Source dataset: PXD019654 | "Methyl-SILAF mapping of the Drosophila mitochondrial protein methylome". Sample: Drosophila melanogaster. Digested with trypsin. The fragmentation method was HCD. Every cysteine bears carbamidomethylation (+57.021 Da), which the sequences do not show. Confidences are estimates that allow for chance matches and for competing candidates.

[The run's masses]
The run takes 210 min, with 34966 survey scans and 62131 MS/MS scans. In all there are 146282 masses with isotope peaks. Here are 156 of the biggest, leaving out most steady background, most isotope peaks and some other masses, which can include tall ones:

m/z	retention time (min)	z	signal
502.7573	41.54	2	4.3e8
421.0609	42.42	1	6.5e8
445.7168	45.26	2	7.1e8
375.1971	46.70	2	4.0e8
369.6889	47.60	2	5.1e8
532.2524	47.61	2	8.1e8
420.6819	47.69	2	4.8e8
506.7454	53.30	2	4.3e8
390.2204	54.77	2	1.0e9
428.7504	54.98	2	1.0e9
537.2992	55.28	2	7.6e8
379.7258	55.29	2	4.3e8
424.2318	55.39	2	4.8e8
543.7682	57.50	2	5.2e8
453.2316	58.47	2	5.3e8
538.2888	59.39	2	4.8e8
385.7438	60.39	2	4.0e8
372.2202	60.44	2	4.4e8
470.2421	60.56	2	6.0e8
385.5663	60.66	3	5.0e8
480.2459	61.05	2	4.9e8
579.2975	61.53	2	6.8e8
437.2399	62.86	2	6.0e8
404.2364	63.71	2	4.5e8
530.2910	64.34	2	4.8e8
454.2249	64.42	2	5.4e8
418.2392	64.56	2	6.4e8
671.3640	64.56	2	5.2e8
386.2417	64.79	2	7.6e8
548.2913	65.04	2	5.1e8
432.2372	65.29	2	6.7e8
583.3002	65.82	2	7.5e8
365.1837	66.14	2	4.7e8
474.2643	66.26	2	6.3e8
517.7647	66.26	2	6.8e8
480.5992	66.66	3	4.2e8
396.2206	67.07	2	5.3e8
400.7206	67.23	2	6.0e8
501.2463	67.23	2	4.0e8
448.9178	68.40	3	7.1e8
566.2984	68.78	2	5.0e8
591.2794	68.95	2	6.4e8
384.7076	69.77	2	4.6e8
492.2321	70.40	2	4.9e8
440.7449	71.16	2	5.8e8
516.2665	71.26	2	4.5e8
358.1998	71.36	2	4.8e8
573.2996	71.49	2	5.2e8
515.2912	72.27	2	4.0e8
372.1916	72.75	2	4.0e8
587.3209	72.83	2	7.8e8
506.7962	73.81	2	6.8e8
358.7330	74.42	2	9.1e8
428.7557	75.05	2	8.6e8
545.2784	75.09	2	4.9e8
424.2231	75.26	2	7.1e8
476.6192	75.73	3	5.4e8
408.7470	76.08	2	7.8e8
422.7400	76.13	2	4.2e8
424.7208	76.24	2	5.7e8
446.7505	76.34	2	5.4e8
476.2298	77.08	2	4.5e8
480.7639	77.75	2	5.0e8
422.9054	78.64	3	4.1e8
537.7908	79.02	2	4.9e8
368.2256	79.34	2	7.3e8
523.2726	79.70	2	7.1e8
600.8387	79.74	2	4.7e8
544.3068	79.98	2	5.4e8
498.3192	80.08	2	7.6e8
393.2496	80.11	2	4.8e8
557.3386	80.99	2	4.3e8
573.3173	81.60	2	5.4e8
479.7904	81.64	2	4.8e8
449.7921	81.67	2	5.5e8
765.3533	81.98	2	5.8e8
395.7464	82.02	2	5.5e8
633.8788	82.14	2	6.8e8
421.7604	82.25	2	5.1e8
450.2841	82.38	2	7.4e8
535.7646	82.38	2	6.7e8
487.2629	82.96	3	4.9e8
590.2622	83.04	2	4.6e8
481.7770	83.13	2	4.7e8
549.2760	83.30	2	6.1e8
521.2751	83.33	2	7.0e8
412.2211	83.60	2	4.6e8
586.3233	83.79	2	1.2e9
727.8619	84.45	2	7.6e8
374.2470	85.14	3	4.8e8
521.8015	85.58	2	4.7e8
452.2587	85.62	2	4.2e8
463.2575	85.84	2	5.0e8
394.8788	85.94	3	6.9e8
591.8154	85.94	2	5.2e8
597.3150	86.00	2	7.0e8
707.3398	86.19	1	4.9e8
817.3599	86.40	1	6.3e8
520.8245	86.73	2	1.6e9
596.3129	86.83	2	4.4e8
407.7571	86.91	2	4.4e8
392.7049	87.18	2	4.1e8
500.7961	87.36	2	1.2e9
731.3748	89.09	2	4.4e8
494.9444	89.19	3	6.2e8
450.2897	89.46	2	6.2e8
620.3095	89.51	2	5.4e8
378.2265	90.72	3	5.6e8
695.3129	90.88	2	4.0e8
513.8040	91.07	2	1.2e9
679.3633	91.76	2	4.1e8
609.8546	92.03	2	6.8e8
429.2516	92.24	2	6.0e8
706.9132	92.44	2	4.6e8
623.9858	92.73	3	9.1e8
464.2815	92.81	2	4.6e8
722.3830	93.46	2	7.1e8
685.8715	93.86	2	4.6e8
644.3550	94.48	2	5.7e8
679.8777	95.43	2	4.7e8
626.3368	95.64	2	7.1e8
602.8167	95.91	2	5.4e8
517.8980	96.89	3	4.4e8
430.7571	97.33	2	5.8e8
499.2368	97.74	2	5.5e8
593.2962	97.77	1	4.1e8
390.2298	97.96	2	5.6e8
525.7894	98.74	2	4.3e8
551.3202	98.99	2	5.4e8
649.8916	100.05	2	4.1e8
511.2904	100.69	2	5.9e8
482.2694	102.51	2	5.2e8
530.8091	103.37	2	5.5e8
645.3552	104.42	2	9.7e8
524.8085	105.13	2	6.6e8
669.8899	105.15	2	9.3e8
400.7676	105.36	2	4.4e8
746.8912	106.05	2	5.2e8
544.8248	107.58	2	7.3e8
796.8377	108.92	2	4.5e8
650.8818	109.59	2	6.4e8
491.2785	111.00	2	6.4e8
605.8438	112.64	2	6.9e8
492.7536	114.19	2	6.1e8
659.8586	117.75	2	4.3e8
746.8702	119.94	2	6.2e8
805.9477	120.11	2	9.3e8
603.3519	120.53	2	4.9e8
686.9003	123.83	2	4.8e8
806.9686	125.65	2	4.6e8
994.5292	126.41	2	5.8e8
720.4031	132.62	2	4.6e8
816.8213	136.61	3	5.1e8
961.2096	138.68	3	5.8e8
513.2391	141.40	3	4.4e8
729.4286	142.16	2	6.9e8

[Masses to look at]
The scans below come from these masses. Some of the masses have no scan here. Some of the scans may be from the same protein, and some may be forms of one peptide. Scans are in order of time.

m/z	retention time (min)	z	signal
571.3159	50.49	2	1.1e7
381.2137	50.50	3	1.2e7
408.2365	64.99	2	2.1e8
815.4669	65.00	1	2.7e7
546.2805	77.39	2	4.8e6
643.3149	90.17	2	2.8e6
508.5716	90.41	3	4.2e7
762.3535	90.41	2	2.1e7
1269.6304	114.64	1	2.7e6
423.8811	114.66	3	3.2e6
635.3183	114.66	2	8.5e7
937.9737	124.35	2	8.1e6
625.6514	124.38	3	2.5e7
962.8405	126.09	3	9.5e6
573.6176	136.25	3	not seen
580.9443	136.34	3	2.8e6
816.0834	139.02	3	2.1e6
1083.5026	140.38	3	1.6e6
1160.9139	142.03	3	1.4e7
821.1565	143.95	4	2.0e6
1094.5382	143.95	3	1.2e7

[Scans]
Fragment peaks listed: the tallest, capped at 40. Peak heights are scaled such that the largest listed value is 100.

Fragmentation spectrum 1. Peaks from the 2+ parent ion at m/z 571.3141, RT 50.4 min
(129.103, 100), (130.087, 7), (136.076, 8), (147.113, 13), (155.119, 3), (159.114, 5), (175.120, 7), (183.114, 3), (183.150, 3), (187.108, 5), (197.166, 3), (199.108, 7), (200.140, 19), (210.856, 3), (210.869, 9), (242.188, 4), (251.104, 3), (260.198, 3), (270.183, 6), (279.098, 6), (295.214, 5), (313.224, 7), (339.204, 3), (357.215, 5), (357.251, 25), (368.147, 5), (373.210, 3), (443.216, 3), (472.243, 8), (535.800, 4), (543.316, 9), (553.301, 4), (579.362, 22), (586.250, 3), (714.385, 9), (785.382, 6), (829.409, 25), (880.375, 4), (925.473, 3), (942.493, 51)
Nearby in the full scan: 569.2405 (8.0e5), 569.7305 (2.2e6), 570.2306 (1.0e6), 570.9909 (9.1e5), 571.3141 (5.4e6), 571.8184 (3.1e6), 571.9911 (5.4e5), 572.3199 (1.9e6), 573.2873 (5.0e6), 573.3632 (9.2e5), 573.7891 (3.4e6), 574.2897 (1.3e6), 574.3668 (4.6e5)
Potential peptides:
* AKLDNNEPLK (confidence 90%)
Protein: Isocitrate dehydrogenase [NADP] (Idh, B7Z0E0)
Explained peaks:
y1-H2O	129.103
y8	942.493
y7	829.409
y3	357.251
b2	200.140
y1	147.113
y6	714.385
y1-NH3	130.087
b3	313.224
b7	785.382
b3-H2O	295.214
int(KLD)	357.215
y9^2	535.800
y2-H2O	242.188
b2-NH3	183.114
y2	260.198
y8-NH3	925.473

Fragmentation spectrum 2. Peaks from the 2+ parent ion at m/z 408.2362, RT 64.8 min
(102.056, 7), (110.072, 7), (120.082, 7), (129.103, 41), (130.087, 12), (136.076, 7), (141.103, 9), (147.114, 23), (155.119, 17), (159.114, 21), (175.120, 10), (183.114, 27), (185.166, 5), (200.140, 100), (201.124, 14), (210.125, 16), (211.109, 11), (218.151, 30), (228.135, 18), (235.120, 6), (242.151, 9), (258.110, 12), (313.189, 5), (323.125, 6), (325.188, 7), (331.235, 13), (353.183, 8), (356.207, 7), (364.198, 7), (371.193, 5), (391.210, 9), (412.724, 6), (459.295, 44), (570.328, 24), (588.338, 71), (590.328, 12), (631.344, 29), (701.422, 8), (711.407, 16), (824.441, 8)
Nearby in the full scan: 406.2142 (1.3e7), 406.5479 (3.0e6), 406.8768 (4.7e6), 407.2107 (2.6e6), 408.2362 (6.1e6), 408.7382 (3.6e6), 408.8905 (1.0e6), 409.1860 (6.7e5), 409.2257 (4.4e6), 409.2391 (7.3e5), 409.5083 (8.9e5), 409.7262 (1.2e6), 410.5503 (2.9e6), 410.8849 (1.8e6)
Potential peptides:
* NLEGALAK (confidence 99%)
Protein: Isocitrate dehydrogenase [NADP] (Idh, B7Z0E0)
Explained peaks:
a2	200.140
y6	588.338
y5	459.295
y1-H2O	129.103
y2	218.151
y6-H2O	570.328
y1	147.114
b2	228.135
b2-H2O	210.125
y2-NH3	201.124
y3	331.235
int(EGA)	258.110
y1-NH3	130.087
b2-NH3	211.109
int(GAL)	242.151
y7	701.422
imm. E	102.056
int(LEGA)	371.193
int(GALA)	313.189

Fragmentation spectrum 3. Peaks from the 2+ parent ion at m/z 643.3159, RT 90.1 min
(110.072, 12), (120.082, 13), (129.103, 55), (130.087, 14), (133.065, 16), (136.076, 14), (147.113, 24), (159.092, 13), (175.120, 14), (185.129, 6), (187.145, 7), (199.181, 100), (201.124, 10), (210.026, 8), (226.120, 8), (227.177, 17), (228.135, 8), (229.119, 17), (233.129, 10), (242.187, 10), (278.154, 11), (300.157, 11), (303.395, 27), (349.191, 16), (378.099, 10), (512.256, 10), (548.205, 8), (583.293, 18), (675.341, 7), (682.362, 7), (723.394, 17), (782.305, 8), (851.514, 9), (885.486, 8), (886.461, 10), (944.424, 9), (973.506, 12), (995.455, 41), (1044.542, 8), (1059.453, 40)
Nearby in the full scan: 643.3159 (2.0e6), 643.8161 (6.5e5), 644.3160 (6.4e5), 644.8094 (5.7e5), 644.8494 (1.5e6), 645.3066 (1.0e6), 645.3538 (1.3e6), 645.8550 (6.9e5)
Potential peptides:
* LIDDM(ox)VAYAMK (confidence 99%)
Protein: Isocitrate dehydrogenase [NADP] (Idh, B7Z0E0)
Explained peaks:
a2	199.181
y1-H2O	129.103
y9-CH4SO	995.455
y9	1059.453
y1	147.113
y5	583.293
int(ID)	229.119
b2	227.177
y3	349.191
imm. Y	136.076
y1-NH3	130.087
y2	278.154
int(ID-CO)	201.124
y4	512.256
int(DDM(ox))	378.099
y8	944.424
y6	682.362

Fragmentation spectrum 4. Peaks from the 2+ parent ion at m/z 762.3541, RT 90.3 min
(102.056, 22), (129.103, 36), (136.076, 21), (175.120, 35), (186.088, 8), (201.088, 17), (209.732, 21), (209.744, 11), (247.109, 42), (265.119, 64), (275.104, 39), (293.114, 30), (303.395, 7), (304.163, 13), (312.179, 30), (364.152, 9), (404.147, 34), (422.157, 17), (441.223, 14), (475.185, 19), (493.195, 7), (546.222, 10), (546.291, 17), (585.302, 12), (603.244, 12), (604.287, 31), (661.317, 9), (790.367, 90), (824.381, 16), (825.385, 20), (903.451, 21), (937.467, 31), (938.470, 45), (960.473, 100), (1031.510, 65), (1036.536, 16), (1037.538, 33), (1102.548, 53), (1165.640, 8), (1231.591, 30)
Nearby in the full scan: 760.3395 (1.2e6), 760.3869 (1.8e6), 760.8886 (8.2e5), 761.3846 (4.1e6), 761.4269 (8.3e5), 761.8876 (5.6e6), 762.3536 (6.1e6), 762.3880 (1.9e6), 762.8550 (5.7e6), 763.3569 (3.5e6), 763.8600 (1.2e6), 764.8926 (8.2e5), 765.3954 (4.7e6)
Potential peptides:
* EYEAAGIWYEHR (confidence 99%)
Protein: Isocitrate dehydrogenase [NADP] (Idh, B7Z0E0)
Explained peaks:
y7	960.473
y5	790.367
y8	1031.510
a2	265.119
y9	1102.548
b2-H2O	275.104
y1	175.120
b3-H2O	404.147
y4	604.287
y10	1231.591
y2	312.179
b2	293.114
a1	102.056
imm. Y	136.076
y6	903.451
b4-H2O	475.185
int(EA)	201.088
b3	422.157
y3	441.223
b6-H2O	603.244
b5-H2O	546.222
int(YEA)	364.152
b4	493.195

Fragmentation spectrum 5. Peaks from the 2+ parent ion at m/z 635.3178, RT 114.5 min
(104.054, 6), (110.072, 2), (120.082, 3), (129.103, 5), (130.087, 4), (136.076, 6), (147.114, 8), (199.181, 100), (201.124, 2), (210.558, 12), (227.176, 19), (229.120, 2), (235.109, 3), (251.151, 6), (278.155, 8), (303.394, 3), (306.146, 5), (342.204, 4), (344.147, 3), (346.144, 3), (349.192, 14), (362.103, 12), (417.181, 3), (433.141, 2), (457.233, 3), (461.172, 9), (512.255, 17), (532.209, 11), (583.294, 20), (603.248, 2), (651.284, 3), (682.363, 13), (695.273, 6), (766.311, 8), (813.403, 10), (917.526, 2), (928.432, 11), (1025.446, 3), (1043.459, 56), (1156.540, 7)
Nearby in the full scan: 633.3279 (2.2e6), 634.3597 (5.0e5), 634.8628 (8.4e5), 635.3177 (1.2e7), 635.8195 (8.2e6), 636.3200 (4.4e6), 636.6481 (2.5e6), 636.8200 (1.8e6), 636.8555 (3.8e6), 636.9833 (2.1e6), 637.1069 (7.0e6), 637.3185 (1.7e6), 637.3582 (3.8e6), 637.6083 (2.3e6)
Against scan 3, the neutral mass is about 16.00 Da lighter. Recurring here: scan 3's b2, y1, y2, y3, y4, y5 and y6. Moved by the same mass: scan 3's y8 to 928.432, y9 to 1043.459.
Potential peptides:
* LIDDMVAYAMK (confidence 99%)
Protein: Isocitrate dehydrogenase [NADP] (Idh, B7Z0E0)
Explained peaks:
a2	199.181
y9	1043.459
y5	583.294
b2	227.176
y4	512.255
y3	349.192
y6	682.363
int(DDM)	362.103
y8	928.432
y7	813.403
int(DDMV)	461.172
y1	147.114
y2	278.155
y10	1156.540
imm. Y	136.076
imm. M	104.054
y1-H2O	129.103
int(AYA)	306.146
y1-NH3	130.087
b3	342.204
int(DMV)	346.144
int(DMVA)	417.181
int(IDD)	344.147
int(AY)	235.109
b4	457.233
y9-H2O	1025.446
int(ID-CO)	201.124
int(ID)	229.120

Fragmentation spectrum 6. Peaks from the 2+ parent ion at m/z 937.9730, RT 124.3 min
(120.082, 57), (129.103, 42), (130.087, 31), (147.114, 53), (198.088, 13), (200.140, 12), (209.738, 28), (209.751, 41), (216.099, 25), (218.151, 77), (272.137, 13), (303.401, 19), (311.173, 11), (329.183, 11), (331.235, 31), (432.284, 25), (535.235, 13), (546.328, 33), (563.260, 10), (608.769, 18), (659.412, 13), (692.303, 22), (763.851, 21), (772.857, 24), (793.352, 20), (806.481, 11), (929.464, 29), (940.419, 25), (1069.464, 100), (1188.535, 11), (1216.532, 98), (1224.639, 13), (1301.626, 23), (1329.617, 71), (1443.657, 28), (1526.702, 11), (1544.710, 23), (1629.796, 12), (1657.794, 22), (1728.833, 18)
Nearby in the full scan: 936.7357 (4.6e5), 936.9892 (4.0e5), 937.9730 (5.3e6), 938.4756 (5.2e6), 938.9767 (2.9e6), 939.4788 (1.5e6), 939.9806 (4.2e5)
Potential peptides:
* RDYQETFEFINTLAK (confidence 99%)
Protein: Isocitrate dehydrogenase [NADP] (Idh, B7Z0E0)
Explained peaks:
b8	1069.464
b9	1216.532
y2	218.151
b10	1329.617
imm. F	120.082
y1	147.114
y1-H2O	129.103
y5	546.328
y1-NH3	130.087
y3	331.235
prec-NH3^2	929.464
b11	1443.657
y4	432.284
int(NT)	216.099
b7	940.419
b12^2	772.857
b12	1544.710
a10	1301.626
b5	692.303
b13	1657.794
b12-H2O^2	763.851
b6	793.352
b14	1728.833
b9^2	608.769
b8^2	535.235
int(NT-H2O)	198.088
y6	659.412
b2	272.137
y2-H2O	200.140
a13	1629.796
int(INT-H2O)	311.173
b12-H2O	1526.702
a9	1188.535
int(INT)	329.183
y7	806.481
b4	563.260

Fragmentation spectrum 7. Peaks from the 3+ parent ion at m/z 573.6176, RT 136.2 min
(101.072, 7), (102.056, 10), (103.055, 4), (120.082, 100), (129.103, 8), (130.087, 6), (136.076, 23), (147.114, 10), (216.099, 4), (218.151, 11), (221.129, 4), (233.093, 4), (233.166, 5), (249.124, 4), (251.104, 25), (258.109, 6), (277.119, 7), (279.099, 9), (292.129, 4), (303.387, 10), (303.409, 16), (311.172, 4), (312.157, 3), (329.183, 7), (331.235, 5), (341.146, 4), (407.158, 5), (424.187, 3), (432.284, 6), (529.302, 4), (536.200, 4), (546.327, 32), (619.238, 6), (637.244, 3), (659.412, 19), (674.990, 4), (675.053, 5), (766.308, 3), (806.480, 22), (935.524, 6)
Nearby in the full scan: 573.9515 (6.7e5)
Compared with scan 6, this peptide measures about 156.10 Da lighter. The peaks in common include that scan's y1, y2, y3, y4, y5, y6 and y7. Shifted by that mass: scan 6's b4 to 407.158 (b3 here), b5 to 536.200 (b4 here), b6 to 637.244 (b5 here).
Potential peptides:
* DYQETFEFINTLAK (confidence 99%)
Protein: Isocitrate dehydrogenase [NADP] (Idh, B7Z0E0)
Explained peaks:
imm. F	120.082
y5	546.327
a2	251.104
imm. Y	136.076
y7	806.480
y6	659.412
y2	218.151
imm. E	102.056
y1	147.114
b2	279.099
y1-H2O	129.103
int(INT)	329.183
imm. Q	101.072
int(FE)	277.119
y8	935.524
y1-NH3	130.087
y4	432.284
int(QE)	258.109
b5-H2O	619.238
y3	331.235
b3	407.158
int(TF)	249.124
int(INT-H2O)	311.172
y5-NH3	529.302
int(YQ)	292.129
int(NT)	216.099
int(TF-CO)	221.129
b4	536.200
b6-H2O	766.308
int(FEF)	424.187
b5	637.244

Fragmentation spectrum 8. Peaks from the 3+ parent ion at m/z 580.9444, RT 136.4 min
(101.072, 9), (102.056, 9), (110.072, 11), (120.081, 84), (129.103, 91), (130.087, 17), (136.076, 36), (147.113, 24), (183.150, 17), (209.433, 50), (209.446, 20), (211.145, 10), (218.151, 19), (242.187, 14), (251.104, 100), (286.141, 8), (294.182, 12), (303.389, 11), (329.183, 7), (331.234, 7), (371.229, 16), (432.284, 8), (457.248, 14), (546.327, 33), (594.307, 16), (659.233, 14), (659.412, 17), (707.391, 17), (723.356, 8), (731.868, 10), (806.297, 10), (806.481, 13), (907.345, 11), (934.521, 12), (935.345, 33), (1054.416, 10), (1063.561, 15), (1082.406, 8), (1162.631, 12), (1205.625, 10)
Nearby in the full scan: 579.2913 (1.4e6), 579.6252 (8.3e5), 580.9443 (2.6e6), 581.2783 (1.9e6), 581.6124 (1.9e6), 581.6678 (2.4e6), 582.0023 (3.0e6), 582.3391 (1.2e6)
Potential peptides: no confident match

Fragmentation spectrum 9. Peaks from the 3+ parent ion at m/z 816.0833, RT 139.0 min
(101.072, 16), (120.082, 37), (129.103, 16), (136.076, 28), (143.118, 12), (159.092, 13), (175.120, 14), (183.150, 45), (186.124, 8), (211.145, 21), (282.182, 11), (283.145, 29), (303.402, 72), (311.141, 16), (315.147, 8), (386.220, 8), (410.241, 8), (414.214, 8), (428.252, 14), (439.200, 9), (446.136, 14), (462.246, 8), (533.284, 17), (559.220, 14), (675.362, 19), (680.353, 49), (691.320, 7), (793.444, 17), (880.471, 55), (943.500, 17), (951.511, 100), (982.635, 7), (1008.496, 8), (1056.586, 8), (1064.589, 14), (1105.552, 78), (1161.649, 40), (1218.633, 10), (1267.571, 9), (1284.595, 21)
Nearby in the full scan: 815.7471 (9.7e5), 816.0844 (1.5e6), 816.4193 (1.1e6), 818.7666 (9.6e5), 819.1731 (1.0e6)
Potential peptides:
* FYQQGKETSTNPIASIFAWTR picked at isotope +1 (confidence 99%)
Protein: Isocitrate dehydrogenase [NADP] (Idh, B7Z0E0)
Explained peaks:
y8	951.511
y7	880.471
y5	680.353
int(PI-CO)	183.150
y10	1161.649
imm. F	120.082
a2	283.145
imm. Y	136.076
b11	1284.595
int(PI)	211.145
y6	793.444
y4	533.284
imm. Q	101.072
b2	311.141
y1	175.120
y9	1064.589
imm. W	159.092
int(PIA)	282.182
b3	439.200
b11-NH3	1267.571
y3	462.246
int(GK)	186.124
b12^2	691.320

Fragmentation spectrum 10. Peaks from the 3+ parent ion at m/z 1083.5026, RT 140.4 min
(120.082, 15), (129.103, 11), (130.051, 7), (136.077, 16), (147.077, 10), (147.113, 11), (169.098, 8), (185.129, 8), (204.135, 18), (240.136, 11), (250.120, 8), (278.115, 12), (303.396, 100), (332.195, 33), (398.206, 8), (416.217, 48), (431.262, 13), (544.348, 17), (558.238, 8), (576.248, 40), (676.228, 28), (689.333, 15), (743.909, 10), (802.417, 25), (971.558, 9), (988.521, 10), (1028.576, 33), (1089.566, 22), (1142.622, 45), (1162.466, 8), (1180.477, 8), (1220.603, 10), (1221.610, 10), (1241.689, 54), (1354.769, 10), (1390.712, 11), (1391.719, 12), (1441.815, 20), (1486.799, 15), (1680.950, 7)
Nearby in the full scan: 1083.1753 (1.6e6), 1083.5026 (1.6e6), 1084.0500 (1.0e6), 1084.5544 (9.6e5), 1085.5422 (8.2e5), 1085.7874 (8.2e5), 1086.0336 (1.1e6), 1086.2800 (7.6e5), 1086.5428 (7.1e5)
Potential peptides:
* NYDGDVQSDSVAQ(deam)GYGSLGLMTSVLLCPDGK picked at isotope +1 (confidence 60%)
* NYDGDVQSDSVAQGYGSLGLMTSVLLCPDGK picked at isotope +2 (confidence 25%)
The 1 Da shift has two readings: isotope or deamidation.
Protein: Isocitrate dehydrogenase [NADP] (Idh, B7Z0E0)
Explained peaks for the leading candidate:
y4	416.217
y5	576.248
y7	802.417
y10	1089.566
y2	204.135
imm. Y	136.077
y6	689.333
y13 iso1	1391.719
b2	278.115
y13	1390.712
y1	147.113
y1-H2O	129.103
y9	988.521
y11 iso1	1221.610
y11	1220.603
b11	1180.477
b11-H2O	1162.466
a2	250.120
y4-H2O	398.206
y5-H2O	558.238

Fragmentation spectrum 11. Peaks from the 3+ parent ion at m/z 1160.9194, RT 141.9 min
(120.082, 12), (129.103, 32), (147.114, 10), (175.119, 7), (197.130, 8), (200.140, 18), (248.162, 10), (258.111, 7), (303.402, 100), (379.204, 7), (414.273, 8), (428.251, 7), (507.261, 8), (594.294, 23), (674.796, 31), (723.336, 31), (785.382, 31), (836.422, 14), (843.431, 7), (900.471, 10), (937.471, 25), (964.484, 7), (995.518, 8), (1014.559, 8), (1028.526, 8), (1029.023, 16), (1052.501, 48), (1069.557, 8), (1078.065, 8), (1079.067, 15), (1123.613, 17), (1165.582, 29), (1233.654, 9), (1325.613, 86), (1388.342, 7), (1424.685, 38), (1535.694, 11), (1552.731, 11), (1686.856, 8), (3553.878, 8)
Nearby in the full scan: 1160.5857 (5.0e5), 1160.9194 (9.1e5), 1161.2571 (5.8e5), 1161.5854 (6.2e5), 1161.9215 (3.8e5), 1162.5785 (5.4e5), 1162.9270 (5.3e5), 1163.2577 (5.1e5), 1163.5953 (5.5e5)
Potential peptides:
* AKLDNNEPLKQFADTLEQVCIDTIESGAMTK picked at isotope +1 (confidence 99%)
Protein: Isocitrate dehydrogenase [NADP] (Idh, B7Z0E0)
Explained peaks:
y12	1325.613
y10	1052.501
y13	1424.685
y1-H2O	129.103
y7	723.336
b7	785.382
y11	1165.582
y9	937.471
y6	594.294
b2	200.140
b10	1123.613
b18^2 iso1	1029.023
y8	836.422
imm. F	120.082
y14	1552.731
y1	147.114
y2	248.162
b11-H2O	1233.654
y5	507.261
b18^2	1028.526
b19-NH3^2	1069.557
b19^2	1078.065
b9	995.518
b4	428.251
int(EQ)	258.111
b15^2	843.431
y3	379.204

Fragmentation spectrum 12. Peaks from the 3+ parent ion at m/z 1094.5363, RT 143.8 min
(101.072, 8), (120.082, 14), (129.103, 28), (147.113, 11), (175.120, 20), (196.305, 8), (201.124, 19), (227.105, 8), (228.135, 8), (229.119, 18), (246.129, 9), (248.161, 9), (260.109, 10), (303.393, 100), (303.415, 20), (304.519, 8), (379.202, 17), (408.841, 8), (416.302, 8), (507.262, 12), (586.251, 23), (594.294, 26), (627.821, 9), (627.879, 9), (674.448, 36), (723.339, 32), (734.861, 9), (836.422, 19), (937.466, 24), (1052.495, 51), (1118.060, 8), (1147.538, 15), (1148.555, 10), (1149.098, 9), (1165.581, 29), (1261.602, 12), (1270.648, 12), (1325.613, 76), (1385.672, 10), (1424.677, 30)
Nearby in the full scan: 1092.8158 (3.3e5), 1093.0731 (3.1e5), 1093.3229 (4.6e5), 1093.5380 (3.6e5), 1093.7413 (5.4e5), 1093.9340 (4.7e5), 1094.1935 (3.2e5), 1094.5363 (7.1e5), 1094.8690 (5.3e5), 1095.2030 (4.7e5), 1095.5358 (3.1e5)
Potential peptides:
* LDNNEPLKQFADTLEQVCIDTIESGAMTK picked at isotope +1 (confidence 99%)
Protein: Isocitrate dehydrogenase [NADP] (Idh, B7Z0E0)
Explained peaks:
y12	1325.613
y10	1052.495
y7	723.339
y13	1424.677
y11	1165.581
y1-H2O	129.103
y6	594.294
y9	937.466
b5	586.251
a2	201.124
y8	836.422
b2	229.119
y3	379.202
imm. F	120.082
y5	507.262
b11	1270.648
y1	147.113
b12	1385.672
y11-NH3	1148.555
int(VC)	260.109
y2	248.161
b13-H2O^2	734.861
int(QV)	228.135
imm. Q	101.072
int(EP)	227.105

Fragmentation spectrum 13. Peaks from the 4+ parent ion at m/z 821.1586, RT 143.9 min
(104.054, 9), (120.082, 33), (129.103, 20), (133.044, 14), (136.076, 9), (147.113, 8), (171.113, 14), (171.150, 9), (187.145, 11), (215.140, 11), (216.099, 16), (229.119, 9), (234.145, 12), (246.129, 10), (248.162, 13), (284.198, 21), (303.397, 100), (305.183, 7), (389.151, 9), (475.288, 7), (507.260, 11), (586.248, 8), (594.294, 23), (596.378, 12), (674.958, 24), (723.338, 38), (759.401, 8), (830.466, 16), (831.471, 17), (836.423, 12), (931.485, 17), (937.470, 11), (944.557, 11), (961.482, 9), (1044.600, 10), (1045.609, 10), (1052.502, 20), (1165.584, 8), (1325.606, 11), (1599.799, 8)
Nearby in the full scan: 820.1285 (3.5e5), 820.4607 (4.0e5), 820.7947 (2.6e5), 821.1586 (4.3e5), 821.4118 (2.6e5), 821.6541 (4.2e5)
Potential peptides:
* LDNNEPLKQFADTLEQVCIDTIESGAMTK picked at isotope +1 (confidence 90%)
Protein: Isocitrate dehydrogenase [NADP] (Idh, B7Z0E0)
Explained peaks:
y7	723.338
imm. F	120.082
y6	594.294
y10	1052.502
y1-H2O	129.103
int(SGA)	216.099
imm. C(cam)	133.044
y2	248.162
y8	836.423
y5	507.260
y9	937.470
y12	1325.606
imm. M	104.054
int(CID)	389.151
b2	229.119
b14	1599.799
y1	147.113
b5	586.248
y11	1165.584

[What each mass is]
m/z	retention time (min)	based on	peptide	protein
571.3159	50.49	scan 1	AKLDNNEPLK	Idh
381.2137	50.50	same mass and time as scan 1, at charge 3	AKLDNNEPLK	Idh
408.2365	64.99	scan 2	NLEGALAK	Idh
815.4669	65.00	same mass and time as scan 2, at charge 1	NLEGALAK	Idh
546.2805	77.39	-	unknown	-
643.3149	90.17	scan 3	LIDDM(ox)VAYAMK	Idh
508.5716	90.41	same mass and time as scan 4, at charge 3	EYEAAGIWYEHR	Idh
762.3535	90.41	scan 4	EYEAAGIWYEHR	Idh
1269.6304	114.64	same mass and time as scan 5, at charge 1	LIDDMVAYAMK	Idh
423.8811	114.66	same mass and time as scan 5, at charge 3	LIDDMVAYAMK	Idh
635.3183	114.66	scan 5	LIDDMVAYAMK	Idh
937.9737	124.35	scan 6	RDYQETFEFINTLAK	Idh
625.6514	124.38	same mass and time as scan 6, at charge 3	RDYQETFEFINTLAK	Idh
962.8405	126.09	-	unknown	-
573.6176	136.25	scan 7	DYQETFEFINTLAK	Idh
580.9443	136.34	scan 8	unknown	-
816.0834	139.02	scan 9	FYQQGKETSTNPIASIFAWTR picked at isotope +1	Idh
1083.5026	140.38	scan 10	NYDGDVQSDSVAQ(deam)GYGSLGLMTSVLLCPDGK picked at isotope +1 (uncertain)	Idh
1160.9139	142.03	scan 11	AKLDNNEPLKQFADTLEQVCIDTIESGAMTK picked at isotope +1	Idh
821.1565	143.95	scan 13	LDNNEPLKQFADTLEQVCIDTIESGAMTK picked at isotope +1	Idh
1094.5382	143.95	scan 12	LDNNEPLKQFADTLEQVCIDTIESGAMTK picked at isotope +1	Idh

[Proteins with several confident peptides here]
- Scans 1, 2, 3, 4, 5, 6, 7, 9, 10, 11, 12 and 13: 10 peptides of Isocitrate dehydrogenase [NADP] (Idh, B7Z0E0). These scans cover residues 299-321, 332-362, 379-399, 405-435 and 451-473 of its 479 residues.